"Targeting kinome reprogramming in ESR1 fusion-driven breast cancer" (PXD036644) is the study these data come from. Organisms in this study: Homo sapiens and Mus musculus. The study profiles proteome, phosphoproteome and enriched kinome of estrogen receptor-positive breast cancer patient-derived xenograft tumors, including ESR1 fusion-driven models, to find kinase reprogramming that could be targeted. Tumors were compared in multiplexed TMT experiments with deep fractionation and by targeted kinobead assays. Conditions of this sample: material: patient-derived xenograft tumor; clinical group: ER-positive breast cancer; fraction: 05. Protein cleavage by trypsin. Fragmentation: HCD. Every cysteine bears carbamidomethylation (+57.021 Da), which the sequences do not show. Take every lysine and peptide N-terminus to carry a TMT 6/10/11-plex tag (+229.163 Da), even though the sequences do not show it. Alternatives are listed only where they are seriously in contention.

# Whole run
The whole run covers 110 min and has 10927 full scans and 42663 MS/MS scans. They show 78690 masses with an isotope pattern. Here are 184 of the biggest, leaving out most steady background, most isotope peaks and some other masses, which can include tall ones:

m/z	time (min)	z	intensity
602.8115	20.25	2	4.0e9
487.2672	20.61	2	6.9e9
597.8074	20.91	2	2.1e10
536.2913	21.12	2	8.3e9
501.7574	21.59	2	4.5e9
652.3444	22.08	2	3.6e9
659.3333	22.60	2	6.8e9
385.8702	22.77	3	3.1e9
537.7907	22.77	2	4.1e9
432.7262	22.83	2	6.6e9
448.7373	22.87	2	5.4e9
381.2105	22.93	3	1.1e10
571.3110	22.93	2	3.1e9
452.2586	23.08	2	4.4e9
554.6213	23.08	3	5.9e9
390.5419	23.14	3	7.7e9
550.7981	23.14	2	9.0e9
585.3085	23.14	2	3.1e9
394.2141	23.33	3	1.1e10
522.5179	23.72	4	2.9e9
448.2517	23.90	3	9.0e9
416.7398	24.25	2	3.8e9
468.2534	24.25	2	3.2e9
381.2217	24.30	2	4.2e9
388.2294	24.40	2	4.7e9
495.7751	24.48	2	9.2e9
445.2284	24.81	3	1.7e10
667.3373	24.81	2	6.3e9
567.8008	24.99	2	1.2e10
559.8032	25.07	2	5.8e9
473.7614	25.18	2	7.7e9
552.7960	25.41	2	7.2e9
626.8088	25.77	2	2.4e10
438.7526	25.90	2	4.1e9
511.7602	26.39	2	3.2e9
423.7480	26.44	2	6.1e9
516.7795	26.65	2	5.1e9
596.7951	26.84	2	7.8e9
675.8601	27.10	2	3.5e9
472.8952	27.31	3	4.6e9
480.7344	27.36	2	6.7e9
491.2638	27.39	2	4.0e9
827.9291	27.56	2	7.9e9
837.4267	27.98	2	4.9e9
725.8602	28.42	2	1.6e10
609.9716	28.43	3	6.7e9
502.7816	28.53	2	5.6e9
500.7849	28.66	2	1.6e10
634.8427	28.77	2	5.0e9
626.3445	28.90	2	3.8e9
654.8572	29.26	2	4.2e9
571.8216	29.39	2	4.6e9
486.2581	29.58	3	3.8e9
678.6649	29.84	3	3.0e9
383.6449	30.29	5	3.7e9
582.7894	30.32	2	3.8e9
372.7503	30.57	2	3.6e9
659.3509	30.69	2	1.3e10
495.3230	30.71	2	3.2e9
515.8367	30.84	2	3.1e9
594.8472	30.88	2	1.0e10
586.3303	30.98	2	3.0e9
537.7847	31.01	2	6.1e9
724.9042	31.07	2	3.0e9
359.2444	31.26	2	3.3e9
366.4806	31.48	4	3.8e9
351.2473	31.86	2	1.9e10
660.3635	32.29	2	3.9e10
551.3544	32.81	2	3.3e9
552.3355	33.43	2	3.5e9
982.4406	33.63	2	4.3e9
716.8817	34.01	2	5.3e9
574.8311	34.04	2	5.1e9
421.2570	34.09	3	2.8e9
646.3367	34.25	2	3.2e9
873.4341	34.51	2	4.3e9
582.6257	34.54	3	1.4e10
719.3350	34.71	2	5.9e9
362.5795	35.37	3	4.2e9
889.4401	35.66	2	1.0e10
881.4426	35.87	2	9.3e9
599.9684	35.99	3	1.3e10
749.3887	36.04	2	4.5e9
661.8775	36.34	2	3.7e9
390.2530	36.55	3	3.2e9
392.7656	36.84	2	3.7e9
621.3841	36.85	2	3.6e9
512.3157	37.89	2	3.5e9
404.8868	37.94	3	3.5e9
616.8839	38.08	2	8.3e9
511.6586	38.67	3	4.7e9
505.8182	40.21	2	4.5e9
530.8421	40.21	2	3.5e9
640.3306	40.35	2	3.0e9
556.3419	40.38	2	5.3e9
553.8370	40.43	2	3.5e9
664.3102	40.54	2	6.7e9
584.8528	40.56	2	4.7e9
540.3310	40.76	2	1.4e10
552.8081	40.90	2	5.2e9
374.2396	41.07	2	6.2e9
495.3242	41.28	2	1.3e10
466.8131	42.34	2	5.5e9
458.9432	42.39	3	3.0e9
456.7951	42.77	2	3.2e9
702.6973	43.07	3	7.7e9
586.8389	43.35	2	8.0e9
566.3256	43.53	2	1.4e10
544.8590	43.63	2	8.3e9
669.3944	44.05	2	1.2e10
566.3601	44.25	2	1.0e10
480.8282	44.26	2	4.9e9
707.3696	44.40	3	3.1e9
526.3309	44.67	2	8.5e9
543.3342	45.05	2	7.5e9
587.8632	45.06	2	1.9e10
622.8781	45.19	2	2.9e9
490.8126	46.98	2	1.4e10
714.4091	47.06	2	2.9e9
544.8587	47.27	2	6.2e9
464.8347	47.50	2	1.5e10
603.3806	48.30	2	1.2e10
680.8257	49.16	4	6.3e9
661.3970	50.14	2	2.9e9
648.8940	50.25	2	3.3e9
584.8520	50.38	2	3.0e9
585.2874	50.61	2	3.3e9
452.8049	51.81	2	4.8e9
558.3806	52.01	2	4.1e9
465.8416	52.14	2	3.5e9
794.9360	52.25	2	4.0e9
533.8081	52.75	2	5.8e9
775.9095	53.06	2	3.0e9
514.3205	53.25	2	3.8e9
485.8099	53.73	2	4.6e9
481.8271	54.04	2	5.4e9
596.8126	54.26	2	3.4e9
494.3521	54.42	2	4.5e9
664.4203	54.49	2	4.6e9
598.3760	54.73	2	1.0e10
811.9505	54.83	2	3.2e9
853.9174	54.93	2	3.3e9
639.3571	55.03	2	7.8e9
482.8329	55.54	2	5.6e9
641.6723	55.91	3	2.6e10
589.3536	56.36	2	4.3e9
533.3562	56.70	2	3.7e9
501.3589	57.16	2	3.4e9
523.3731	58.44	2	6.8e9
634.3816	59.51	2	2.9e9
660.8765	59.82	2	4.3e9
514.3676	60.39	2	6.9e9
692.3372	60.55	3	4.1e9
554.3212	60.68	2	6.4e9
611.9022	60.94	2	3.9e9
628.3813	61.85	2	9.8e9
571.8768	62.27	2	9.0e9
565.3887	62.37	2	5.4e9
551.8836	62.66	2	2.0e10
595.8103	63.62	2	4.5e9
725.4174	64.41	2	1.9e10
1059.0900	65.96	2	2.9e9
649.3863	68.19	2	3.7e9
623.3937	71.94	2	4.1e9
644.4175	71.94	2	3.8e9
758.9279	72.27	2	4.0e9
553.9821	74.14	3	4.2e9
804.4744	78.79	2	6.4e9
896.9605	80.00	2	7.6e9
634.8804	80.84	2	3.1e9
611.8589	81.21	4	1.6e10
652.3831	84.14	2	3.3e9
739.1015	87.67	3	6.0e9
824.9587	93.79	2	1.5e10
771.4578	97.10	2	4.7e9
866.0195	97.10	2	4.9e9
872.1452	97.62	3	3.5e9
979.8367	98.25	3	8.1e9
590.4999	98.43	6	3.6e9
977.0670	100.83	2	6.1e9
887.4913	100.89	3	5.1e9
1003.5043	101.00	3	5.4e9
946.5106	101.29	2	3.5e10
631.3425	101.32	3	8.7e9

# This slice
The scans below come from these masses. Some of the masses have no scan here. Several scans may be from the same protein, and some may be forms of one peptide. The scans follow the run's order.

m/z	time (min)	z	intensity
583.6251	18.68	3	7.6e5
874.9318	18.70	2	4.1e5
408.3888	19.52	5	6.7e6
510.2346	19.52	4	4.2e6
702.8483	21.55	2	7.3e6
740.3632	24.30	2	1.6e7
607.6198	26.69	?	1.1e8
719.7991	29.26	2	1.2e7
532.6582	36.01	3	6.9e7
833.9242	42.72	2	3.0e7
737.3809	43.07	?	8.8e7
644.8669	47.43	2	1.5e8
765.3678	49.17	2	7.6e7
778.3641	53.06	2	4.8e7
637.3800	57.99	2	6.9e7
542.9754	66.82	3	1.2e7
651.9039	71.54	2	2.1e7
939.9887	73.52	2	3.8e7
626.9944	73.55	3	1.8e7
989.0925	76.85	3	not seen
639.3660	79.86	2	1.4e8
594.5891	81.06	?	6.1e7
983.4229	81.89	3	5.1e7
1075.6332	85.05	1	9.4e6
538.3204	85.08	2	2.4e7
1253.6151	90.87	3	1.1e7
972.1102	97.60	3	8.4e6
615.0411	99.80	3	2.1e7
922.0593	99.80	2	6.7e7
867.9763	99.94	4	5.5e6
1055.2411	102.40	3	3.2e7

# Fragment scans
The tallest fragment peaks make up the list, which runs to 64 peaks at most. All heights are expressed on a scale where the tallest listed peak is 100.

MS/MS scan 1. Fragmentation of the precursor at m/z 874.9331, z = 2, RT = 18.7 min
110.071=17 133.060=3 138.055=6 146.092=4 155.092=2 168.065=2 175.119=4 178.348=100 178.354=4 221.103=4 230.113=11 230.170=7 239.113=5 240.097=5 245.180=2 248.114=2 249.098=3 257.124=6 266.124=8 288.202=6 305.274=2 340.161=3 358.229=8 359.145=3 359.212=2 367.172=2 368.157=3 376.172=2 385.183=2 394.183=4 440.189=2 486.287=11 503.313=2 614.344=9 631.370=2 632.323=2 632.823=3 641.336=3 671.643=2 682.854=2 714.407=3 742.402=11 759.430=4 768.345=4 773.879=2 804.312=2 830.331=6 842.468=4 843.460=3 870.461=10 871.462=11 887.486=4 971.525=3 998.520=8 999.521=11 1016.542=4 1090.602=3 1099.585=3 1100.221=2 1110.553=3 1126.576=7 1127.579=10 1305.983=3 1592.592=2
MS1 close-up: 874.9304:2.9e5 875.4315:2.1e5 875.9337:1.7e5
Best match: QQQQQQQHQQPN - 99%
Source protein: GRB10-interacting GYF protein 2 (GIGYF2, Q6Y7W6)
Peaks accounted for: 110.071 -> imm H, 133.060 -> y1, 230.113 -> y2, 230.170 -> tag ion, 340.161 -> y3-H2O, 358.229 -> b1, 385.183 -> QQQ internal, 394.183 -> QQH internal, 486.287 -> b2, 614.344 -> b3, 632.323 -> b8++, 632.823 -> b8++ M+1, 714.407 -> a4, 742.402 -> b4, 842.468 -> a5, 870.461 -> b5, 998.520 -> b6, 1126.576 -> b7

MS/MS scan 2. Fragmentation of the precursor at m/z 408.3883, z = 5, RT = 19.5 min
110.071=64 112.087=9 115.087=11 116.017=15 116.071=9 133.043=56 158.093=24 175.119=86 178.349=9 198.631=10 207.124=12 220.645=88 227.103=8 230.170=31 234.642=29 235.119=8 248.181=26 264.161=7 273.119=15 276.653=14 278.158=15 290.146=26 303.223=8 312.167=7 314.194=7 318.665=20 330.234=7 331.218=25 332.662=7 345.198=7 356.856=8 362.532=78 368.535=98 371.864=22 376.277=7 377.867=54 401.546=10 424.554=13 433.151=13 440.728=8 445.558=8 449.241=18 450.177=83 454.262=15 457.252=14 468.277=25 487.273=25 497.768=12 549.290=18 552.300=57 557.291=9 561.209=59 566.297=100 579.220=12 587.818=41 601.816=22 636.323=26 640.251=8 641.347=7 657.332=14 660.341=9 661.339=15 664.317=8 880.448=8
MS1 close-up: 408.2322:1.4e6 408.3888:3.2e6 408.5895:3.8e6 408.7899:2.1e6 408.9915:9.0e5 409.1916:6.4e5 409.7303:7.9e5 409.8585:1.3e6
Best match: THSGERPHACPECDR - 99%
Source protein: Zinc finger protein 48 (ZNF48, Q96MX3)
Peaks accounted for: 110.071 -> imm H, 112.087 -> imm R-NH3, 133.043 -> imm C(cam), 158.093 -> y1-NH3, 175.119 -> y1, 207.124 -> PH-CO internal, 227.103 -> PE internal, 230.170 -> tag ion, 234.642 -> b2++, 235.119 -> PH internal, 273.119 -> y2-NH3, 278.158 -> b3++, 290.146 -> y2, 303.223 -> a1, 331.218 -> b1, 377.867 -> b8+++, 401.546 -> b9+++, 433.151 -> y3-NH3, 440.728 -> b6-NH3++, 449.241 -> b6++, 450.177 -> y3, 468.277 -> b2, 497.768 -> b7++, 557.291 -> b8-H2O++, 561.209 -> y4-H2O, 566.297 -> b8++, 579.220 -> y4, 601.816 -> b9++, 880.448 -> b6-NH3

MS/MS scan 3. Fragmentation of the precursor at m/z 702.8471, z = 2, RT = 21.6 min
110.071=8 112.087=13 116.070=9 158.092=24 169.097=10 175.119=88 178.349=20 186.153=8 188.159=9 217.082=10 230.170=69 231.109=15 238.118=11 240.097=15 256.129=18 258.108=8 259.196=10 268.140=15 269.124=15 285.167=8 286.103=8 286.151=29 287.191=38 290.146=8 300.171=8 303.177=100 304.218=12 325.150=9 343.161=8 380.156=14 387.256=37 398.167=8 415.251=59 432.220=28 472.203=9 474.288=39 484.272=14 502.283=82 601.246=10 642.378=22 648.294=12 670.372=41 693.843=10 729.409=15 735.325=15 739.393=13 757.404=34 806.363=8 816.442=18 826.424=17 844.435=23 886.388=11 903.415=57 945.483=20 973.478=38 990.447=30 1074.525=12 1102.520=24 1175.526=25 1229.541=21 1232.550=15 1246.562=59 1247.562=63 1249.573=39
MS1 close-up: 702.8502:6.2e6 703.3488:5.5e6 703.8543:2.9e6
Best match: GQSPASSEEQR - 99%
Source protein: DNA-directed RNA polymerase II subunit GRINL1A (Polr2m, Q6P6I6, Mus musculus)
Peaks accounted for: 112.087 -> imm R-NH3, 158.092 -> y1-NH3, 169.097 -> PA internal, 175.119 -> y1, 217.082 -> SE internal, 230.170 -> tag ion, 238.118 -> SPA-H2O internal, 240.097 -> EQ-H2O internal, 256.129 -> SPA internal, 258.108 -> EQ internal, 259.196 -> a1, 285.167 -> y2-H2O, 286.151 -> y2-NH3, 287.191 -> b1, 303.177 -> y2, 343.161 -> SPAS internal, 387.256 -> a2, 415.251 -> b2, 432.220 -> y3, 472.203 -> PASSE internal, 474.288 -> a3, 484.272 -> b3-H2O, 502.283 -> b3, 601.246 -> PASSEE internal, 642.378 -> a5, 648.294 -> y5, 670.372 -> b5, 693.843 -> p-H2O++, 729.409 -> a6, 735.325 -> y6, 739.393 -> b6-H2O, 757.404 -> b6, 806.363 -> y7, 816.442 -> a7, 826.424 -> b7-H2O, 844.435 -> b7, 886.388 -> y8-NH3, 903.415 -> y8, 945.483 -> a8, 973.478 -> b8, 990.447 -> y9, 1074.525 -> a9, 1102.520 -> b9

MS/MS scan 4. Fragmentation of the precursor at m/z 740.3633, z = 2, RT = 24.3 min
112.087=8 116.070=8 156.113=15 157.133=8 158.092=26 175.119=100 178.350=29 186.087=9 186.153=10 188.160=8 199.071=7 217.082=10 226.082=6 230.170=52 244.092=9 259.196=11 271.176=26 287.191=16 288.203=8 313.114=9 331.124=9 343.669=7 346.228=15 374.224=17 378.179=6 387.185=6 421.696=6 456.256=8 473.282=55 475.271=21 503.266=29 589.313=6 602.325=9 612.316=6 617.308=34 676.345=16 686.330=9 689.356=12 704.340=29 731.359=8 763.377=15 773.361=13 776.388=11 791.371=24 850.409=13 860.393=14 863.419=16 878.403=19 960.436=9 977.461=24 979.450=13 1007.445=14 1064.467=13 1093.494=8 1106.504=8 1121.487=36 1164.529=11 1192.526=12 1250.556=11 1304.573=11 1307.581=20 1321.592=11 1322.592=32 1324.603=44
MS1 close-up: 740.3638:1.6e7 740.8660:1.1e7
Best match: GSENSSSEGGALR - 99%
Source protein: Guanine nucleotide exchange factor DBS (MCF2L, O15068)
Peaks accounted for: 112.087 -> imm R-NH3, 158.092 -> y1-NH3, 175.119 -> y1, 186.087 -> GGA internal, 199.071 -> SE-H2O internal, 217.082 -> SE internal, 226.082 -> EN-H2O internal, 230.170 -> tag ion, 244.092 -> EN internal, 259.196 -> a1, 271.176 -> y2-NH3, 287.191 -> b1, 288.203 -> y2, 313.114 -> SEN-H2O internal, 331.124 -> SEN internal, 346.228 -> a2, 374.224 -> b2, 456.256 -> y5-NH3, 473.282 -> y5, 475.271 -> a3, 503.266 -> b3, 589.313 -> a4, 602.325 -> y6, 617.308 -> b4, 676.345 -> a5, 686.330 -> b5-H2O, 689.356 -> y7, 704.340 -> b5, 731.359 -> p-H2O++, 763.377 -> a6, 773.361 -> b6-H2O, 776.388 -> y8, 791.371 -> b6, 850.409 -> a7, 860.393 -> b7-H2O, 863.419 -> y9, 878.403 -> b7, 960.436 -> y10-NH3, 977.461 -> y10, 979.450 -> a8, 1007.445 -> b8, 1064.467 -> b9, 1093.494 -> a10, 1106.504 -> y11, 1121.487 -> b10, 1164.529 -> a11, 1192.526 -> b11

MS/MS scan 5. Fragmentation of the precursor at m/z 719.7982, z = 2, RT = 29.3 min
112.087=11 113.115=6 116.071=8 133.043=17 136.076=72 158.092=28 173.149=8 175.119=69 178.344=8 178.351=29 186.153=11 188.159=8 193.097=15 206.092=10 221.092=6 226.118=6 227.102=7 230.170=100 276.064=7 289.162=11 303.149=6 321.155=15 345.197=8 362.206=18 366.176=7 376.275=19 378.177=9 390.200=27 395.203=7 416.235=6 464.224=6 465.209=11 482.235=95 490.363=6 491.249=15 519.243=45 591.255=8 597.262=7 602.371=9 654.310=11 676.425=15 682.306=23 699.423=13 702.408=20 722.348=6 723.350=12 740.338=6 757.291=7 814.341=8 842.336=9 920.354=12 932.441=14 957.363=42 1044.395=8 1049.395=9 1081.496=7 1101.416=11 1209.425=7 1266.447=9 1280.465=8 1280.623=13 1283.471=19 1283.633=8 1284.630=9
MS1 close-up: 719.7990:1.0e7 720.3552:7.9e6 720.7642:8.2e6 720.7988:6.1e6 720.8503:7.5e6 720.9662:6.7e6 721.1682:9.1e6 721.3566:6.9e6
Best match: CEYCDSGYR - 99%
Source protein: Latent-transforming growth factor beta-binding protein 1 (LTBP1, Q14766)
Peaks accounted for: 112.087 -> imm R-NH3, 133.043 -> imm C(cam), 136.076 -> imm Y, 158.092 -> y1-NH3, 175.119 -> y1, 193.097 -> GY-CO internal, 221.092 -> GY internal, 230.170 -> tag ion, 276.064 -> CD internal, 321.155 -> y2-NH3, 362.206 -> a1, 378.177 -> y3-NH3, 390.200 -> b1, 395.203 -> y3, 464.224 -> y4-H2O, 465.209 -> y4-NH3, 482.235 -> y4, 491.249 -> a2, 519.243 -> b2, 597.262 -> y5, 654.310 -> a3, 682.306 -> b3, 757.291 -> y6, 814.341 -> a4, 842.336 -> b4, 920.354 -> y7, 957.363 -> b5, 1044.395 -> b6, 1049.395 -> y8, 1101.416 -> b7

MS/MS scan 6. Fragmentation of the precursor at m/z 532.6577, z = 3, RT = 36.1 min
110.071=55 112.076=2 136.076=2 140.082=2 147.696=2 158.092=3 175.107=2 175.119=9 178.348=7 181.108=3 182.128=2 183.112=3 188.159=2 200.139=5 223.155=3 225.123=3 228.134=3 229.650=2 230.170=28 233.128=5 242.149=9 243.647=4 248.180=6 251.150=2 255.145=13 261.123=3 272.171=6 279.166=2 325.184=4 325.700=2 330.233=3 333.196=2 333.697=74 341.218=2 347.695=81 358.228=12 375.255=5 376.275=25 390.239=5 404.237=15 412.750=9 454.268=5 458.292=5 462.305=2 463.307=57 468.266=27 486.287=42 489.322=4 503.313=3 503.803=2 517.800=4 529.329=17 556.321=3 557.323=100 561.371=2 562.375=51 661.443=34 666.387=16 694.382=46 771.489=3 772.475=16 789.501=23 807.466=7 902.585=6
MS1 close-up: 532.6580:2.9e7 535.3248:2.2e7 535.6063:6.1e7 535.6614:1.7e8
Best match: QQAHIQVVSK - 99%
Source protein: DNA-directed RNA polymerase III subunit RPC1 (POLR3A, O14802)
Peaks accounted for: 110.071 -> imm H, 200.139 -> QV-CO internal, 223.155 -> y2-H2O++, 228.134 -> QV internal, 230.170 -> tag ion, 242.149 -> IQ internal, 251.150 -> HI internal, 330.233 -> a1, 341.218 -> IQV internal, 347.695 -> b4++, 358.228 -> b1, 376.275 -> y1, 404.237 -> b5++, 458.292 -> a2, 463.307 -> y2, 468.266 -> b6++, 486.287 -> b2, 517.800 -> b7++, 529.329 -> a3, 557.323 -> b3, 562.375 -> y3, 661.443 -> y4, 666.387 -> a4, 694.382 -> b4, 771.489 -> y5-H2O, 772.475 -> y5-NH3, 789.501 -> y5, 807.466 -> b5, 902.585 -> y6

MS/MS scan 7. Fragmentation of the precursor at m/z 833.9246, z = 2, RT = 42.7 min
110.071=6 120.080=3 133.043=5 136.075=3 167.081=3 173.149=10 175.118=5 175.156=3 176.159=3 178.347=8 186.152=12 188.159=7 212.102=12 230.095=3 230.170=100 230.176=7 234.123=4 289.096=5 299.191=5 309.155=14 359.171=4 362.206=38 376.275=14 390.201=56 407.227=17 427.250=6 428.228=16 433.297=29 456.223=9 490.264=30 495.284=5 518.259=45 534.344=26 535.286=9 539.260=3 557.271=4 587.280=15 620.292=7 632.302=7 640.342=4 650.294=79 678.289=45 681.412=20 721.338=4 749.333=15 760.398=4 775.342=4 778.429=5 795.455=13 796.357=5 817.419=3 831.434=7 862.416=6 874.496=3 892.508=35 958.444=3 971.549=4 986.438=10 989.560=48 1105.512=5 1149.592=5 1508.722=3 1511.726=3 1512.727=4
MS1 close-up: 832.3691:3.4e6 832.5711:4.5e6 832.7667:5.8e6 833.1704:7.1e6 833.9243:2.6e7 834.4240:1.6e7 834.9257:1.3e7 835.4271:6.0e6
Best match: CQCPPNFTGK - 99%
Source protein: Latent-transforming growth factor beta-binding protein 1 (LTBP1, Q14766)
Peaks accounted for: 120.080 -> imm F, 133.043 -> imm C(cam), 212.102 -> PN internal, 230.170 -> tag ion, 289.096 -> QC internal, 309.155 -> PPN internal, 359.171 -> PNF internal, 362.206 -> a1, 376.275 -> y1, 390.201 -> b1, 433.297 -> y2, 456.223 -> PPNF internal, 490.264 -> a2, 495.284 -> y7++, 518.259 -> b2, 534.344 -> y3, 557.271 -> PPNFT internal, 650.294 -> a3, 678.289 -> b3, 681.412 -> y4, 775.342 -> b4, 778.429 -> y5-NH3, 795.455 -> y5, 874.496 -> y6-H2O, 892.508 -> y6, 958.444 -> a6, 971.549 -> y7-H2O, 986.438 -> b6, 989.560 -> y7, 1149.592 -> y8

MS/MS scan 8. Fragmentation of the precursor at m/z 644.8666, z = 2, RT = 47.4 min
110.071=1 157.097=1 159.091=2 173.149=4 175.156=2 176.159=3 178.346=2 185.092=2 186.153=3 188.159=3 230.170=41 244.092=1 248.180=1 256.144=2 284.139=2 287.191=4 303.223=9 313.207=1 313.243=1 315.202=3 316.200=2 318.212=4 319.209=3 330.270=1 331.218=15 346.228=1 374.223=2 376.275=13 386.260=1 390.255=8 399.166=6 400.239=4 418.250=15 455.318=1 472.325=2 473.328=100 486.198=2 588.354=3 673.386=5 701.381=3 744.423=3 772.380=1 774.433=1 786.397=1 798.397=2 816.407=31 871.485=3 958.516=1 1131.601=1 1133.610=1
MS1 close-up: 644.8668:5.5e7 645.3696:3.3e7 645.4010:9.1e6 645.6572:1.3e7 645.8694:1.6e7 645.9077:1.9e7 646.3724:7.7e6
Best match: TSPWDPK - 99%
Source protein: Pre-rRNA-processing protein TSR1 homolog (TSR1, Q2NL82)
Peaks accounted for: 157.097 -> SP-CO internal, 159.091 -> imm W, 185.092 -> SP internal, 230.170 -> tag ion, 256.144 -> PW-CO internal, 284.139 -> PW internal, 303.223 -> a1, 331.218 -> b1, 376.275 -> y1, 390.255 -> a2, 399.166 -> PWD internal, 400.239 -> b2-H2O, 418.250 -> b2, 455.318 -> y2-H2O, 473.328 -> y2, 486.198 -> SPWD internal, 588.354 -> y3, 673.386 -> a4, 701.381 -> b4, 774.433 -> y4, 798.397 -> b5-H2O, 816.407 -> b5, 871.485 -> y5, 958.516 -> y6

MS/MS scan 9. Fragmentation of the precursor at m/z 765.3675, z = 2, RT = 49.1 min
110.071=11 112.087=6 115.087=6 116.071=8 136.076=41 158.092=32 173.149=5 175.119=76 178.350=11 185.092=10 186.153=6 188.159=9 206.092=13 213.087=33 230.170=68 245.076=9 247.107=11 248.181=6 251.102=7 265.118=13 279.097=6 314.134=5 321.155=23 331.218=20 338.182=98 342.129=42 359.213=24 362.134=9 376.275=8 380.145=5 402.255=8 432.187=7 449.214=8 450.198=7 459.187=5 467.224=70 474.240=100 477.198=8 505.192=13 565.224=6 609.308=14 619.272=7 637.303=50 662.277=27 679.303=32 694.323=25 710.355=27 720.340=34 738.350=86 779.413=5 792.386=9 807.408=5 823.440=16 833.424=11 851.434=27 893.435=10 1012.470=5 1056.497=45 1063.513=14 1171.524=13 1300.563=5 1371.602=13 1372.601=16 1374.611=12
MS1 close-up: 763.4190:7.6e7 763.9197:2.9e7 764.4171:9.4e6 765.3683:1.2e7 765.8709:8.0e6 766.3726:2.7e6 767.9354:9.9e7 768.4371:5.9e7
Best match: EDYTIPDEYR - 99%
Source protein: Matrin-3 (Matr3, Q8K310, Mus musculus)
Peaks accounted for: 112.087 -> imm R-NH3, 136.076 -> imm Y, 158.092 -> y1-NH3, 175.119 -> y1, 185.092 -> PD-CO internal, 213.087 -> PD internal, 230.170 -> tag ion, 245.076 -> DE internal, 247.107 -> YT-H2O internal, 251.102 -> DY-CO internal, 265.118 -> YT internal, 279.097 -> DY internal, 321.155 -> y2-NH3, 331.218 -> a1, 338.182 -> y2, 342.129 -> PDE internal, 359.213 -> b1, 362.134 -> DYT-H2O internal, 380.145 -> DYT internal, 449.214 -> y3-H2O, 450.198 -> y3-NH3, 467.224 -> y3, 474.240 -> b2, 505.192 -> PDEY internal, 565.224 -> y4-NH3, 609.308 -> a3, 637.303 -> b3, 662.277 -> y5-NH3, 679.303 -> y5, 710.355 -> a4, 720.340 -> b4-H2O, 738.350 -> b4, 792.386 -> y6, 823.440 -> a5, 833.424 -> b5-H2O, 851.434 -> b5, 893.435 -> y7, 1056.497 -> y8, 1063.513 -> b7, 1171.524 -> y9

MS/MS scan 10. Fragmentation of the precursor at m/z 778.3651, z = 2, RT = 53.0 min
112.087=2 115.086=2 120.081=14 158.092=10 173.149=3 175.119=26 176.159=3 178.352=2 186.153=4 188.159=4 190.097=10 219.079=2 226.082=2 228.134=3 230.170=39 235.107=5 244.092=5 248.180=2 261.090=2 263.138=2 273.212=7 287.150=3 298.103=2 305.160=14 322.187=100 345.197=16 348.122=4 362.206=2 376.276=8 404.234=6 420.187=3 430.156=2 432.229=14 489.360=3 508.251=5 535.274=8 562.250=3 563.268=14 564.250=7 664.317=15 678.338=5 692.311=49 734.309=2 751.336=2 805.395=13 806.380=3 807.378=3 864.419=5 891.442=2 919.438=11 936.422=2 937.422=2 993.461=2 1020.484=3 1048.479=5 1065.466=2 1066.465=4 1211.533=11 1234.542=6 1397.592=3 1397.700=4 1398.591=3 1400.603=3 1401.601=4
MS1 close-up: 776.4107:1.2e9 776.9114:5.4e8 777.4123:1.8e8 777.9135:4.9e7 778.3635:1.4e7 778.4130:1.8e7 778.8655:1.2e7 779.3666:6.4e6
Best match: DSMEINEADFR - 99%
Source protein: Brefeldin A-inhibited guanine nucleotide-exchange protein 3 (ARFGEF3, Q5TH69)
Peaks accounted for: 112.087 -> imm R-NH3, 120.081 -> imm F, 158.092 -> y1-NH3, 175.119 -> y1, 219.079 -> SM internal, 226.082 -> NE-H2O internal, 228.134 -> IN internal, 230.170 -> tag ion, 244.092 -> NE internal, 261.090 -> ME internal, 305.160 -> y2-NH3, 322.187 -> y2, 345.197 -> b1, 348.122 -> SME internal, 404.234 -> a2, 420.187 -> y3-NH3, 430.156 -> NEAD internal, 432.229 -> b2, 508.251 -> y4, 535.274 -> a3, 563.268 -> b3, 664.317 -> a4, 692.311 -> b4, 734.309 -> y6-NH3, 751.336 -> y6, 805.395 -> b5, 864.419 -> y7, 891.442 -> a6, 919.438 -> b6, 993.461 -> y8, 1020.484 -> a7, 1048.479 -> b7, 1211.533 -> y10, 1234.542 -> b9

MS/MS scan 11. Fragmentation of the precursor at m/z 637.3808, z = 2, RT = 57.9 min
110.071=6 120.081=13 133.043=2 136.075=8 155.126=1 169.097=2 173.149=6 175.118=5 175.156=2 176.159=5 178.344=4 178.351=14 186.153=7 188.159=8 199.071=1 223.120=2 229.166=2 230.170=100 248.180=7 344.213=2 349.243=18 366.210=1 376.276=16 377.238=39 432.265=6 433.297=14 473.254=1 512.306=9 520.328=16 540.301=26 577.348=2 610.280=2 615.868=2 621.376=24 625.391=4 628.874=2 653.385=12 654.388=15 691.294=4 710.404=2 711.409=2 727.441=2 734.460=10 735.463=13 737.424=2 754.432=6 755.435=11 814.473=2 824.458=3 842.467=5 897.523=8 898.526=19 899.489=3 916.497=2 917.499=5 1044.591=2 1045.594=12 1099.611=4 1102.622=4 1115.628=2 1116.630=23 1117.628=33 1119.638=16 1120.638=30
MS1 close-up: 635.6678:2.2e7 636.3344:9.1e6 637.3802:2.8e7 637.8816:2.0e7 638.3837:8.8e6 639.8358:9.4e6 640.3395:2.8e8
Best match: FYTISGK - 50% / FYITSGK - 45%
The order of two neighbouring residues is in doubt.
Source protein: Probable ATP-dependent DNA helicase HFM1 (HFM1, A2PYH4), if the peptide is right
Peaks accounted for, taking the likeliest candidate: 120.081 -> imm F, 136.075 -> imm Y, 230.170 -> tag ion, 349.243 -> a1, 376.276 -> y1, 377.238 -> b1, 433.297 -> y2, 512.306 -> a2, 520.328 -> y3, 540.301 -> b2, 734.460 -> y5, 754.432 -> b4, 897.523 -> y6

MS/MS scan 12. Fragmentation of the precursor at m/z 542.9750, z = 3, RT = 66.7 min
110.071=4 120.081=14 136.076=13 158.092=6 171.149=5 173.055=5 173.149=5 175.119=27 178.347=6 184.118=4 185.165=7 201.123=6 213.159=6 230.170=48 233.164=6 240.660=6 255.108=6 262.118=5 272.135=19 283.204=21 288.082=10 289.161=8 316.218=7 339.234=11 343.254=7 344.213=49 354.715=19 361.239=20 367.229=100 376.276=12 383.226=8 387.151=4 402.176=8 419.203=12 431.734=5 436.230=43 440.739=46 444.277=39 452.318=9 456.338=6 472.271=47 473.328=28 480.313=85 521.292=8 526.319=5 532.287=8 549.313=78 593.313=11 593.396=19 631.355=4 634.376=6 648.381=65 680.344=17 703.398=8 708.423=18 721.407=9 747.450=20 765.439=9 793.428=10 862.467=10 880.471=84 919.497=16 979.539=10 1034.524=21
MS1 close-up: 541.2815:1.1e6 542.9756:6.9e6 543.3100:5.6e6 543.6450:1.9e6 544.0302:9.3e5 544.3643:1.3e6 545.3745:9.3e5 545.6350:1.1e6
Best match: HLIDGDVVLFNR - 99%
Source protein: DNA-directed RNA polymerase III subunit RPC1 (POLR3A, O14802)
Peaks accounted for: 110.071 -> imm H, 120.081 -> imm F, 158.092 -> y1-NH3, 173.055 -> DG internal, 175.119 -> y1, 184.118 -> b1++, 185.165 -> VL-CO internal, 213.159 -> VL internal, 230.170 -> tag ion, 240.660 -> b2++, 262.118 -> FN internal, 272.135 -> y2-NH3, 288.082 -> DGD internal, 289.161 -> y2, 339.234 -> a1, 354.715 -> b4++, 367.229 -> b1, 383.226 -> b5++, 387.151 -> DGDV internal, 419.203 -> y3-NH3, 436.230 -> y3, 440.739 -> b6++, 452.318 -> a2, 480.313 -> b2, 532.287 -> y4-NH3, 549.313 -> y4, 593.396 -> b3, 631.355 -> y5-NH3, 648.381 -> y5, 708.423 -> b4, 747.450 -> y6, 765.439 -> b5, 880.471 -> b6, 919.497 -> y8, 979.539 -> b7, 1034.524 -> y9

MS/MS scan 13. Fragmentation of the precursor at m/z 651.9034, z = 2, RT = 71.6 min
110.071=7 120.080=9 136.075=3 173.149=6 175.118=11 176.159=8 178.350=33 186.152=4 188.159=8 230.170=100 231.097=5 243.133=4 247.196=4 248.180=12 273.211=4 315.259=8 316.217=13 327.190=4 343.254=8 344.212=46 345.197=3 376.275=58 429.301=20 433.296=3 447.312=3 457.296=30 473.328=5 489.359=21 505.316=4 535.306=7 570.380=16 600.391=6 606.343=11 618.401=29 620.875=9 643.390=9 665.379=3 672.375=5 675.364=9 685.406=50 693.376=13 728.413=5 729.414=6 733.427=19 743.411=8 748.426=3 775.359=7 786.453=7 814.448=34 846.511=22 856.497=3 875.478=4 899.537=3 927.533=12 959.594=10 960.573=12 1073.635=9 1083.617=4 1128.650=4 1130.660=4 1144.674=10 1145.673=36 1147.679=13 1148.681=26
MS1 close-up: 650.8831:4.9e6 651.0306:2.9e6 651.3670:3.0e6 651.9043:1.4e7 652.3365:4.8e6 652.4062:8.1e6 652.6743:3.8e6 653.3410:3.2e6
Best match: NILDELK - 50% / NILDEIK - 50%
I/L variants: identical fragment masses.
Source protein: ASNSD1 upstream open reading frame protein (ASDURF, L0R819) (or a close relative)
Peaks accounted for, taking the likeliest candidate: 230.170 -> tag ion, 243.133 -> EL internal, 316.217 -> a1, 344.212 -> b1, 376.275 -> y1, 429.301 -> a2, 457.296 -> b2, 489.359 -> y2, 570.380 -> b3, 600.391 -> y3-H2O, 618.401 -> y3, 643.390 -> p-NH3++, 685.406 -> b4, 733.427 -> y4, 786.453 -> a5, 814.448 -> b5, 846.511 -> y5, 899.537 -> a6, 927.533 -> b6, 959.594 -> y6

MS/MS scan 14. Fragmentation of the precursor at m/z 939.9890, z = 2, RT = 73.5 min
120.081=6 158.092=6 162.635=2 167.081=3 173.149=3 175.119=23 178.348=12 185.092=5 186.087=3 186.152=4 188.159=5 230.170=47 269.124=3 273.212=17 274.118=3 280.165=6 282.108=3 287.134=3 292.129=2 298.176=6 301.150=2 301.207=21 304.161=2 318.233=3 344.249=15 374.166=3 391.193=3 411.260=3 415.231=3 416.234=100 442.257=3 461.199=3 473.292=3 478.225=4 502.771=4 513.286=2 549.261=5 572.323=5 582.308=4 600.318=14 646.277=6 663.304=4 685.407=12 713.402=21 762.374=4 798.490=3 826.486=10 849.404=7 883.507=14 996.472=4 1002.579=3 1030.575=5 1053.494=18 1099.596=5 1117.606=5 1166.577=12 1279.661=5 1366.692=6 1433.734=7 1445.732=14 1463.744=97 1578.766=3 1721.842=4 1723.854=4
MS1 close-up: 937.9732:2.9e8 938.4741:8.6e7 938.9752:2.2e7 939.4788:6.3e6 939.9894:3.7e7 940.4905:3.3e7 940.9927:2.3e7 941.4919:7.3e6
Best match: ADPSLLGFSVNASSER - 99%
Source protein: GRB10-interacting GYF protein 2 (GIGYF2, Q6Y7W6)
Peaks accounted for: 120.081 -> imm F, 158.092 -> y1-NH3, 167.081 -> PS-H2O internal, 175.119 -> y1, 185.092 -> PS internal, 186.087 -> NA internal, 230.170 -> tag ion, 273.212 -> a1, 274.118 -> GFS-H2O internal, 280.165 -> PSL-H2O internal, 287.134 -> y2-NH3, 292.129 -> GFS internal, 298.176 -> PSL internal, 301.150 -> SVN internal, 301.207 -> b1, 304.161 -> y2, 374.166 -> y3-NH3, 391.193 -> y3, 411.260 -> PSLL internal, 416.234 -> b2, 461.199 -> y4-NH3, 478.225 -> y4, 513.286 -> b3, 549.261 -> y5, 572.323 -> a4, 582.308 -> b4-H2O, 600.318 -> b4, 646.277 -> y6-NH3, 663.304 -> y6, 685.407 -> a5, 713.402 -> b5, 762.374 -> y7, 798.490 -> a6, 826.486 -> b6, 849.404 -> y8, 883.507 -> b7, 996.472 -> y9, 1002.579 -> a8, 1030.575 -> b8, 1053.494 -> y10, 1099.596 -> b9-H2O, 1117.606 -> b9, 1166.577 -> y11, 1279.661 -> y12, 1366.692 -> y13, 1445.732 -> y14-H2O, 1463.744 -> y14, 1578.766 -> y15

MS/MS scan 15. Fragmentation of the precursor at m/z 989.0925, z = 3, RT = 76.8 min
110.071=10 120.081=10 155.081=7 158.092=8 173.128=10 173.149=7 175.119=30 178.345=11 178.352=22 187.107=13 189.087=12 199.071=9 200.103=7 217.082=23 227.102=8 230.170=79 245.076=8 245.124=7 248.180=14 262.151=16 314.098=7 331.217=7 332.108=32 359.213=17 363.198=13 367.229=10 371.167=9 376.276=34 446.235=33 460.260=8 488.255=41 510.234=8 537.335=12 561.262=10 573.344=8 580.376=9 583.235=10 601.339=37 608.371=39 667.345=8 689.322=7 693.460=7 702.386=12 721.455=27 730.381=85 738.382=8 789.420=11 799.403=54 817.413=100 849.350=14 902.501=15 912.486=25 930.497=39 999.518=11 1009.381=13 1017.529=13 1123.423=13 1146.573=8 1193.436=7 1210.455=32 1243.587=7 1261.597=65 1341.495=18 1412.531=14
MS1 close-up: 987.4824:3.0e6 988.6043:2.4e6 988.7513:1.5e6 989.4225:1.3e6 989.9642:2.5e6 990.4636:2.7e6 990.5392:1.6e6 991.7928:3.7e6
Best match: EELESISEDVQAMSNCCQDM(ox)TSR with an M+1 precursor - 75% / EELESISEDVQAM(ox)SNCCQDMTSR with an M+1 precursor - 20%
The fragments leave the site open.
Source protein: Conserved oligomeric Golgi complex subunit 6 (COG6, Q9Y2V7)
Peaks accounted for, taking the likeliest candidate: 158.092 -> y1-NH3, 175.119 -> y1, 189.087 -> TS internal, 199.071 -> ES-H2O internal, 200.103 -> QA internal, 217.082 -> ES internal, 230.170 -> tag ion, 245.076 -> ED internal, 245.124 -> y2-NH3, 262.151 -> y2, 314.098 -> SED-H2O internal, 331.217 -> a1, 332.108 -> SED internal, 359.213 -> b1, 363.198 -> y3, 446.235 -> y4-CH4SO, 460.260 -> a2, 488.255 -> b2, 510.234 -> y4, 561.262 -> y5-CH4SO, 573.344 -> a3, 601.339 -> b3, 689.322 -> y6-CH4SO, 702.386 -> a4, 730.381 -> b4, 789.420 -> a5, 799.403 -> b5-H2O, 817.413 -> b5, 849.350 -> y7-CH4SO, 902.501 -> a6, 912.486 -> b6-H2O, 930.497 -> b6, 999.518 -> b7-H2O, 1009.381 -> y8-CH4SO, 1017.529 -> b7, 1123.423 -> y9-CH4SO, 1146.573 -> b8, 1210.455 -> y10-CH4SO, 1243.587 -> b9-H2O, 1261.597 -> b9, 1341.495 -> y11-CH4SO, 1412.531 -> y12-CH4SO

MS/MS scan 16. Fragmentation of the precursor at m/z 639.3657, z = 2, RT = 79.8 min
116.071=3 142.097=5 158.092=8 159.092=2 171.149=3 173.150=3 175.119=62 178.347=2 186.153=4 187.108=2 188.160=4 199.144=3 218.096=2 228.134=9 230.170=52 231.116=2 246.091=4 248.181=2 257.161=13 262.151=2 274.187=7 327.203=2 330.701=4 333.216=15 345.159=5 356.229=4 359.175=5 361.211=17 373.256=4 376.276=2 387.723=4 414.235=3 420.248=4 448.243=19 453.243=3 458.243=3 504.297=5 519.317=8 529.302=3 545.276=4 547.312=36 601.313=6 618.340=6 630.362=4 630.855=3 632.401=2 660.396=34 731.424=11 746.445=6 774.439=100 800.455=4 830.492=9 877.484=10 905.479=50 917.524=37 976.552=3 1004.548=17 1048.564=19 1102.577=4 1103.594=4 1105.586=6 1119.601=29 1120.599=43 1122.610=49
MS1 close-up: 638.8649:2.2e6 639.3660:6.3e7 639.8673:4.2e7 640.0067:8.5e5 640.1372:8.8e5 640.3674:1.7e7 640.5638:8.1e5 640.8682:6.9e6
Best match: MSVLNMVVR - 99%
Source protein: Pre-rRNA-processing protein TSR1 homolog (TSR1, Q2NL82)
Peaks accounted for: 158.092 -> y1-NH3, 171.149 -> VV-CO internal, 175.119 -> y1, 187.108 -> SV internal, 199.144 -> VV internal, 218.096 -> NM-CO internal, 228.134 -> LN internal, 230.170 -> tag ion, 231.116 -> MV internal, 246.091 -> NM internal, 257.161 -> y2-NH3, 274.187 -> y2, 327.203 -> VLN internal, 333.216 -> a1, 345.159 -> NMV internal, 356.229 -> y3-NH3, 359.175 -> LNM internal, 361.211 -> b1, 373.256 -> y3, 414.235 -> SVLN internal, 420.248 -> a2, 448.243 -> b2, 458.243 -> VLNM internal, 504.297 -> y4, 519.317 -> a3, 529.302 -> b3-H2O, 547.312 -> b3, 601.313 -> y5-NH3, 618.340 -> y5, 630.362 -> p-H2O++, 630.855 -> p-NH3++, 632.401 -> a4, 660.396 -> b4, 731.424 -> y6, 746.445 -> a5, 774.439 -> b5, 830.492 -> y7, 877.484 -> a6, 905.479 -> b6, 917.524 -> y8, 976.552 -> a7, 1004.548 -> b7

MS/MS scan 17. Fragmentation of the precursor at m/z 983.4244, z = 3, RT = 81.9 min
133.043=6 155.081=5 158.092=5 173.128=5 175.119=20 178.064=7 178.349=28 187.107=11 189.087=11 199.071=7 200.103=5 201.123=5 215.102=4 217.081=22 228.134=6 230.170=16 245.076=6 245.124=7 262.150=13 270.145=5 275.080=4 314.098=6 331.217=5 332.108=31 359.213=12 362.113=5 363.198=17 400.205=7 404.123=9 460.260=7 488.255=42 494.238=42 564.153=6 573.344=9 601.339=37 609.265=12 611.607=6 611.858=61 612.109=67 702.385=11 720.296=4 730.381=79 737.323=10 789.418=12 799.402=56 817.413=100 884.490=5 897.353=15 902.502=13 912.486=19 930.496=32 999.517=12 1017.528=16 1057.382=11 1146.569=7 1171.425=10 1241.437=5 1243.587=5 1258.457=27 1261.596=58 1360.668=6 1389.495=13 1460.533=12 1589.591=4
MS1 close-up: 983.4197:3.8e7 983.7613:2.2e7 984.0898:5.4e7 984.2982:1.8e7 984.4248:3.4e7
Best match: EELESISEDVQAMSNCCQDMTSR - 99%
Source protein: Conserved oligomeric Golgi complex subunit 6 (COG6, Q9Y2V7)
Peaks accounted for: 133.043 -> imm C(cam), 158.092 -> y1-NH3, 173.128 -> SI-CO internal, 175.119 -> y1, 187.107 -> DV-CO internal, 189.087 -> TS internal, 199.071 -> ES-H2O internal, 200.103 -> QA internal, 201.123 -> SI internal, 215.102 -> DV internal, 217.081 -> ES internal, 228.134 -> VQ internal, 230.170 -> tag ion, 245.076 -> ED internal, 245.124 -> y2-NH3, 262.150 -> y2, 275.080 -> NC internal, 314.098 -> SED-H2O internal, 331.217 -> a1, 332.108 -> SED internal, 359.213 -> b1, 362.113 -> SNC internal, 363.198 -> y3, 404.123 -> CQD internal, 460.260 -> a2, 488.255 -> b2, 494.238 -> y4, 564.153 -> CCQD internal, 573.344 -> a3, 601.339 -> b3, 609.265 -> y5, 702.385 -> a4, 720.296 -> y6-NH3, 730.381 -> b4, 737.323 -> y6, 789.418 -> a5, 799.402 -> b5-H2O, 817.413 -> b5, 897.353 -> y7, 902.502 -> a6, 912.486 -> b6-H2O, 930.496 -> b6, 999.517 -> b7-H2O, 1017.528 -> b7, 1057.382 -> y8, 1146.569 -> b8, 1171.425 -> y9, 1241.437 -> y10-NH3, 1243.587 -> b9-H2O, 1258.457 -> y10, 1261.596 -> b9, 1360.668 -> b10, 1389.495 -> y11, 1460.533 -> y12

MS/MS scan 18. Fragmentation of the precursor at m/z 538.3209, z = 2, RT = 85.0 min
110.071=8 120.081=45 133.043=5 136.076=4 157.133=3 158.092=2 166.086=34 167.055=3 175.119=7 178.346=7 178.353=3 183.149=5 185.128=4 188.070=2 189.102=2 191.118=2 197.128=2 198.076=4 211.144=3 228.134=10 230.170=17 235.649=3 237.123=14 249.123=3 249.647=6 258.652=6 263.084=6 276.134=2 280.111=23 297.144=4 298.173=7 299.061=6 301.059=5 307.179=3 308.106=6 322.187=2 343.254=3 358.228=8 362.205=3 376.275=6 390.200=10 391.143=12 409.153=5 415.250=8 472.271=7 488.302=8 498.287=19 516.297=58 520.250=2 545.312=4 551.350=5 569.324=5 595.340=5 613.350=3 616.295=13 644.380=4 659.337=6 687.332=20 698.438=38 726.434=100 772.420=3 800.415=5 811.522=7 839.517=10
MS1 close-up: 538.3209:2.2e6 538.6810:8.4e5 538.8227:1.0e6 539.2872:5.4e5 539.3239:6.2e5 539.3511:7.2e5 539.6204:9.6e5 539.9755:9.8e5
Best match: QGTPLIAF - 99%
Source protein: Pre-rRNA-processing protein TSR1 homolog (TSR1, Q2NL82)
Peaks accounted for: 120.081 -> imm F, 157.133 -> IA-CO internal, 166.086 -> y1, 183.149 -> PL-CO internal, 185.128 -> IA internal, 211.144 -> PL internal, 230.170 -> tag ion, 237.123 -> y2, 358.228 -> b1, 415.250 -> b2, 488.302 -> a3, 498.287 -> b3-H2O, 516.297 -> b3, 595.340 -> b4-H2O, 613.350 -> b4, 698.438 -> a5, 726.434 -> b5, 811.522 -> a6, 839.517 -> b6

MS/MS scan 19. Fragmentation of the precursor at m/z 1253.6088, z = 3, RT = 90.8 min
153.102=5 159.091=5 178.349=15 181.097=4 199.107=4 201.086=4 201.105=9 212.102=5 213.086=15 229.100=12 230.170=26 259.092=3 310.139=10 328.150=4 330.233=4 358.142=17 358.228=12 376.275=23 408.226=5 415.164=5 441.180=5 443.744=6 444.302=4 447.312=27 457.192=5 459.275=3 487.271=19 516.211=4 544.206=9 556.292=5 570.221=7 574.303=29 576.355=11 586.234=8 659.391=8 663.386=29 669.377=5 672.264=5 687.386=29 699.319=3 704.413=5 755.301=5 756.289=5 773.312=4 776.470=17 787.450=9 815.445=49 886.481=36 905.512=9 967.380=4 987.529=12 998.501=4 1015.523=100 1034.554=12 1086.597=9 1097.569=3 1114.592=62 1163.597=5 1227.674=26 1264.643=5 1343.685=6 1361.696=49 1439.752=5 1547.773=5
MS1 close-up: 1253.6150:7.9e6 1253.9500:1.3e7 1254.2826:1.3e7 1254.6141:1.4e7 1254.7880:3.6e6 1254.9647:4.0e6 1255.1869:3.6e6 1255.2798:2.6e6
Best match: QESLQAEVIPDPMEGEQTWPTEEELSEAK - 99%
Source protein: Pre-rRNA-processing protein TSR1 homolog (TSR1, Q2NL82)
Peaks accounted for: 159.091 -> imm W, 181.097 -> PT-H2O internal, 199.107 -> PT internal, 201.086 -> AE internal, 201.105 -> PM-CO internal, 213.086 -> PD internal, 229.100 -> PM internal, 230.170 -> tag ion, 259.092 -> EE internal, 310.139 -> PDP internal, 328.150 -> PTE internal, 330.233 -> a1, 358.142 -> PME internal, 358.228 -> b1, 376.275 -> y1, 415.164 -> PMEG internal, 441.180 -> PDPM internal, 447.312 -> y2, 457.192 -> PTEE internal, 459.275 -> a2, 487.271 -> b2, 544.206 -> PMEGE internal, 556.292 -> b3-H2O, 570.221 -> PDPME internal, 574.303 -> b3, 576.355 -> y3, 586.234 -> PTEEE internal, 659.391 -> a4, 663.386 -> y4, 669.377 -> b4-H2O, 672.264 -> PMEGEQ internal, 687.386 -> b4, 699.319 -> PTEEEL internal, 776.470 -> y5, 787.450 -> a5, 815.445 -> b5, 886.481 -> b6, 905.512 -> y6, 987.529 -> a7, 998.501 -> b7-NH3, 1015.523 -> b7, 1034.554 -> y7, 1086.597 -> a8, 1097.569 -> b8-NH3, 1114.592 -> b8, 1163.597 -> y8, 1227.674 -> b9, 1264.643 -> y9, 1343.685 -> y10-H2O, 1361.696 -> y10, 1439.752 -> b11, 1547.773 -> y11

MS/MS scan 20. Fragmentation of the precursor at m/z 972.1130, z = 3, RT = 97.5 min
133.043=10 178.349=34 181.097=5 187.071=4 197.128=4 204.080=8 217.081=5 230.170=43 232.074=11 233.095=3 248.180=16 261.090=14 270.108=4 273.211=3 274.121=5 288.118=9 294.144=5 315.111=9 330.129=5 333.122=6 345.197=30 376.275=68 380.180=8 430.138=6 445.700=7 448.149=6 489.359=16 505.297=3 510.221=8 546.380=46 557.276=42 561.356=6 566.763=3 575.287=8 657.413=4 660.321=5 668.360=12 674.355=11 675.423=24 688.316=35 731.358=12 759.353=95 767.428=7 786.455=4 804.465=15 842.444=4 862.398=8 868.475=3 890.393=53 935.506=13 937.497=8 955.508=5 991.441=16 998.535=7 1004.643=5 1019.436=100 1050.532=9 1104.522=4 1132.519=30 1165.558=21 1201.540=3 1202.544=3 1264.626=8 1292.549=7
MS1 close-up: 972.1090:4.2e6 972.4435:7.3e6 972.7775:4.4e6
Best match: DPDMAMEICATDAVDDMEEGLK - 99%
Source protein: Pre-rRNA-processing protein TSR1 homolog (TSR1, Q2NL82)
Peaks accounted for: 133.043 -> imm C(cam), 187.071 -> DA internal, 204.080 -> CA-CO internal, 217.081 -> TD internal, 230.170 -> tag ion, 232.074 -> CA internal, 233.095 -> ME-CO internal, 261.090 -> ME internal, 270.108 -> ATD-H2O internal, 274.121 -> IC internal, 288.118 -> ATD internal, 315.111 -> CAT-H2O internal, 330.129 -> VDD internal, 333.122 -> CAT internal, 345.197 -> b1, 376.275 -> y1, 448.149 -> CATD internal, 489.359 -> y2, 546.380 -> y3, 557.276 -> b3, 657.413 -> y4-H2O, 660.321 -> a4, 675.423 -> y4, 688.316 -> b4, 731.358 -> a5, 759.353 -> b5, 786.455 -> y5-H2O, 804.465 -> y5, 862.398 -> a6, 890.393 -> b6, 935.506 -> y6, 991.441 -> a7, 1019.436 -> b7, 1050.532 -> y7, 1104.522 -> a8, 1132.519 -> b8, 1165.558 -> y8, 1264.626 -> y9, 1292.549 -> b9

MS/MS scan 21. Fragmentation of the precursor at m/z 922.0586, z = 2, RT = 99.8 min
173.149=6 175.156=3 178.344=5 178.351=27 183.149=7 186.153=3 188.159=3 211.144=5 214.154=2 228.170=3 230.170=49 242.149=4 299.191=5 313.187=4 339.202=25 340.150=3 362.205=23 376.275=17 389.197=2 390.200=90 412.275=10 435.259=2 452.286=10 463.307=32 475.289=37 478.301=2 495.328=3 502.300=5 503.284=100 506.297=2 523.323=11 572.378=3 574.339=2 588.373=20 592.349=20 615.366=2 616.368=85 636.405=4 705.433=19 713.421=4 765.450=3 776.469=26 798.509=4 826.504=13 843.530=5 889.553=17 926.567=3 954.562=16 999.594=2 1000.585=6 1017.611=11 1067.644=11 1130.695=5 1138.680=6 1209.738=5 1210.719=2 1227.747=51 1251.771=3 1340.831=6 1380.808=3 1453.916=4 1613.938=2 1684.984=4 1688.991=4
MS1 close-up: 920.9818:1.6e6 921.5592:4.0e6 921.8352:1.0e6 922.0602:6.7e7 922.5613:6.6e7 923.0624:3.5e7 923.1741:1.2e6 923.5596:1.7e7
Best match: CLLPLQLALESK - 99%
Source protein: Brefeldin A-inhibited guanine nucleotide-exchange protein 3 (ARFGEF3, Q5TH69)
Peaks accounted for: 183.149 -> LP-CO internal, 211.144 -> LP internal, 214.154 -> LQ-CO internal, 230.170 -> tag ion, 242.149 -> LQ internal, 313.187 -> QLA internal, 339.202 -> PLQ internal, 362.205 -> a1, 376.275 -> y1, 390.200 -> b1, 452.286 -> LPLQ internal, 463.307 -> y2, 475.289 -> a2, 503.284 -> b2, 523.323 -> PLQLA internal, 574.339 -> y3-H2O, 588.373 -> a3, 592.349 -> y3, 616.368 -> b3, 636.405 -> PLQLAL internal, 705.433 -> y4, 713.421 -> b4, 776.469 -> y5, 798.509 -> a5, 826.504 -> b5, 889.553 -> y6, 926.567 -> a6, 954.562 -> b6, 999.594 -> y7-H2O, 1000.585 -> y7-NH3, 1017.611 -> y7, 1067.644 -> b7, 1130.695 -> y8, 1138.680 -> b8, 1209.738 -> y9-H2O, 1210.719 -> y9-NH3, 1227.747 -> y9, 1251.771 -> b9, 1340.831 -> y10, 1380.808 -> b10, 1453.916 -> y11

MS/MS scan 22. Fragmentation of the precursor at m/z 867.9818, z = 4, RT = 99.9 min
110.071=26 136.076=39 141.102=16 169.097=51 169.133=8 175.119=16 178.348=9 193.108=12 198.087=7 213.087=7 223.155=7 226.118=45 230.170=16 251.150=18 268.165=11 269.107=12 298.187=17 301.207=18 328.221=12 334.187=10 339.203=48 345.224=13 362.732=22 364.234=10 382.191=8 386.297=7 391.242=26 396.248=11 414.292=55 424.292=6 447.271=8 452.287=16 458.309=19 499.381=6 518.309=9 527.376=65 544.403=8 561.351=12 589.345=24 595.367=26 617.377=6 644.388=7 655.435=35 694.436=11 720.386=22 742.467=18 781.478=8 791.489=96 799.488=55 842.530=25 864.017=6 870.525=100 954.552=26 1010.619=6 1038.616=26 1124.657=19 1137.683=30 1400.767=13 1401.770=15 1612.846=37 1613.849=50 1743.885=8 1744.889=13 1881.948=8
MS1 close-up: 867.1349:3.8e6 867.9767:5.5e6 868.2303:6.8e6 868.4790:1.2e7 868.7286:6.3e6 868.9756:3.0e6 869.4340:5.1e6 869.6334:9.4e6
Best match: ALLQSGAPAVPQLLHMPDFEGLYPVHLAVR - 99%
Source protein: Nuclear factor NF-kappa-B p100 subunit (NFKB2, Q00653)
Peaks accounted for: 110.071 -> imm H, 136.076 -> imm Y, 141.102 -> AP-CO internal, 169.097 -> AP internal, 175.119 -> y1, 213.087 -> PD internal, 223.155 -> LH-CO internal, 226.118 -> PQ internal, 230.170 -> tag ion, 251.150 -> LH internal, 268.165 -> PAV internal, 269.107 -> HM internal, 298.187 -> y5++, 301.207 -> b1, 334.187 -> PVH internal, 339.203 -> PQL internal, 345.224 -> y3, 364.234 -> LLH internal, 382.191 -> LHM internal, 386.297 -> a2, 396.248 -> y7++, 414.292 -> b2, 447.271 -> PVHL internal, 452.287 -> PQLL internal, 458.309 -> y4, 499.381 -> a3, 518.309 -> PVHLA internal, 527.376 -> b3, 589.345 -> PQLLH internal, 595.367 -> y5, 617.377 -> PVHLAV internal, 655.435 -> b4, 694.436 -> y6, 720.386 -> PQLLHM internal, 742.467 -> b5, 781.478 -> b6-H2O, 791.489 -> y7, 799.488 -> b6, 842.530 -> a7, 870.525 -> b7, 954.552 -> y8, 1010.619 -> a9, 1038.616 -> b9, 1124.657 -> y10, 1137.683 -> b10, 1400.767 -> y12, 1401.770 -> y12 M+1, 1612.846 -> y14, 1613.849 -> y14 M+1, 1743.885 -> y15, 1744.889 -> y15 M+1

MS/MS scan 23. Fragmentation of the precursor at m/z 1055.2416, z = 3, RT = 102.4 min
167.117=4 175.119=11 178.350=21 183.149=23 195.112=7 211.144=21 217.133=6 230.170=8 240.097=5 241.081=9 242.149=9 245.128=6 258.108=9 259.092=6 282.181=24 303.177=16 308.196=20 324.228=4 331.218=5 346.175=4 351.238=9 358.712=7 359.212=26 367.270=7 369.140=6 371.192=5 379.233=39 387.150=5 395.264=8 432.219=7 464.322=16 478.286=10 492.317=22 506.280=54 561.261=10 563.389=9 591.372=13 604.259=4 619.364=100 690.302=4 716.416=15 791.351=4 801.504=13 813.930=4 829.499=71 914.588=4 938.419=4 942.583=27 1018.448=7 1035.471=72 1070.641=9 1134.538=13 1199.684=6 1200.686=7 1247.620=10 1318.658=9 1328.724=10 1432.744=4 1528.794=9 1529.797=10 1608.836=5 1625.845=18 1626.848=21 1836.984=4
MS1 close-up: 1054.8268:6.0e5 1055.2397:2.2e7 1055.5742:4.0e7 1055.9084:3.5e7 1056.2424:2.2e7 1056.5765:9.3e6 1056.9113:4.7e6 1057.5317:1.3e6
Best match: EFLPILQEEPLPPLALVPFTEEEQR - 99%
Source protein: GRB10-interacting GYF protein 2 (GIGYF2, Q6Y7W6)
Peaks accounted for: 167.117 -> PP-CO internal, 175.119 -> y1, 183.149 -> LP-CO internal, 195.112 -> PP internal, 211.144 -> LP internal, 217.133 -> PF-CO internal, 230.170 -> tag ion, 240.097 -> QE-H2O internal, 241.081 -> EE-H2O internal, 242.149 -> LQ internal, 245.128 -> PF internal, 258.108 -> QE internal, 259.092 -> EE internal, 282.181 -> PLA internal, 303.177 -> y2, 308.196 -> PLP internal, 324.228 -> LPI internal, 331.218 -> a1, 346.175 -> PFT internal, 359.212 -> b1, 369.140 -> QEE-H2O internal, 371.192 -> LQE internal, 379.233 -> PPLA internal, 387.150 -> QEE internal, 395.264 -> PLAL internal, 432.219 -> y3, 478.286 -> a2, 492.317 -> PPLAL internal, 506.280 -> b2, 561.261 -> y4, 591.372 -> a3, 604.259 -> PFTEE internal, 619.364 -> b3, 690.302 -> y5, 716.416 -> b4, 791.351 -> y6, 801.504 -> a5, 829.499 -> b5, 914.588 -> a6, 938.419 -> y7, 942.583 -> b6, 1018.448 -> y8-NH3, 1035.471 -> y8, 1070.641 -> b7, 1134.538 -> y9, 1199.684 -> b8, 1200.686 -> b8 M+1, 1247.620 -> y10, 1318.658 -> y11, 1328.724 -> b9, 1528.794 -> y13, 1529.797 -> y13 M+1, 1625.845 -> y14, 1626.848 -> y14 M+1

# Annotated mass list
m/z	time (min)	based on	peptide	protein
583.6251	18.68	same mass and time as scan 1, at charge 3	QQQQQQQHQQPN	GIGYF2
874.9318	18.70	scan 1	QQQQQQQHQQPN	GIGYF2
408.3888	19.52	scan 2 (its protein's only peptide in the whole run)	THSGERPHACPECDR	ZNF48 (rests on one peptide)
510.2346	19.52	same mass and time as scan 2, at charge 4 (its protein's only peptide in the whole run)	THSGERPHACPECDR	ZNF48 (rests on one peptide)
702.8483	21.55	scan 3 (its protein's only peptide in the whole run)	GQSPASSEEQR	Polr2m (rests on one peptide)
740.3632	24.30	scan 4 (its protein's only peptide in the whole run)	GSENSSSEGGALR	MCF2L (rests on one peptide)
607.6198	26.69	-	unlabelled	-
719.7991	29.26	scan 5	CEYCDSGYR	LTBP1
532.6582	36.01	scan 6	QQAHIQVVSK	POLR3A
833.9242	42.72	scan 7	CQCPPNFTGK	LTBP1
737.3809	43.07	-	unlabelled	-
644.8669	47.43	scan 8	TSPWDPK	TSR1
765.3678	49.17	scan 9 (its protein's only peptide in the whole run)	EDYTIPDEYR	Matr3 (rests on one peptide)
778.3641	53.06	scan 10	DSMEINEADFR	ARFGEF3
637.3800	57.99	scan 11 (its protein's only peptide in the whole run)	FYTISGK (uncertain)	HFM1, if the peptide is right (rests on one peptide)
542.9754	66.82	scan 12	HLIDGDVVLFNR	POLR3A
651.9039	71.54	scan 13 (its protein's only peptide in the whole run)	NILDELK (I or L uncertain)	ASDURF (or a close relative) (rests on one peptide)
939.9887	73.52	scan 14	ADPSLLGFSVNASSER	GIGYF2
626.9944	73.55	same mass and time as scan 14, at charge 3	ADPSLLGFSVNASSER	GIGYF2
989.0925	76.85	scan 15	EELESISEDVQAMSNCCQDM(ox)TSR with an M+1 precursor (site uncertain)	COG6
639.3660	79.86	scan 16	MSVLNMVVR	TSR1
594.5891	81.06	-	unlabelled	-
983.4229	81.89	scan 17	EELESISEDVQAMSNCCQDMTSR	COG6
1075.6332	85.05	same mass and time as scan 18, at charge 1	QGTPLIAF	TSR1
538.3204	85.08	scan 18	QGTPLIAF	TSR1
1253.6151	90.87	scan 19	QESLQAEVIPDPMEGEQTWPTEEELSEAK	TSR1
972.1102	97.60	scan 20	DPDMAMEICATDAVDDMEEGLK	TSR1
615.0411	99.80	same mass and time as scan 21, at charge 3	CLLPLQLALESK	ARFGEF3
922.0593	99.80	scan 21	CLLPLQLALESK	ARFGEF3
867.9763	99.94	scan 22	ALLQSGAPAVPQLLHMPDFEGLYPVHLAVR	NFKB2
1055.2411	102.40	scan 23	EFLPILQEEPLPPLALVPFTEEEQR	GIGYF2

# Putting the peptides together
- Scans 1, 14 and 23: 3 peptides of GRB10-interacting GYF protein 2 (GIGYF2, Q6Y7W6). These scans cover residues 66-90, 1016-1027 and 1272-1287 of its 1299 residues.
- Scans 5 and 7: 2 peptides of Latent-transforming growth factor beta-binding protein 1 (LTBP1, Q14766). These scans cover residues 419-428 and 981-989 of its 1721 residues.
- Scans 6 and 12: 2 peptides of DNA-directed RNA polymerase III subunit RPC1 (POLR3A, O14802). These scans cover residues 30-39 and 453-464 of its 1390 residues.
- Scans 8, 16, 18, 19 and 20: 5 peptides of Pre-rRNA-processing protein TSR1 homolog (TSR1, Q2NL82). These scans cover residues 321-342, 352-380, 511-517, 575-582 and 591-599 of its 804 residues.
- Scans 10 and 21: 2 peptides of Brefeldin A-inhibited guanine nucleotide-exchange protein 3 (ARFGEF3, Q5TH69). These scans cover residues 49-60 and 470-480 of its 2177 residues.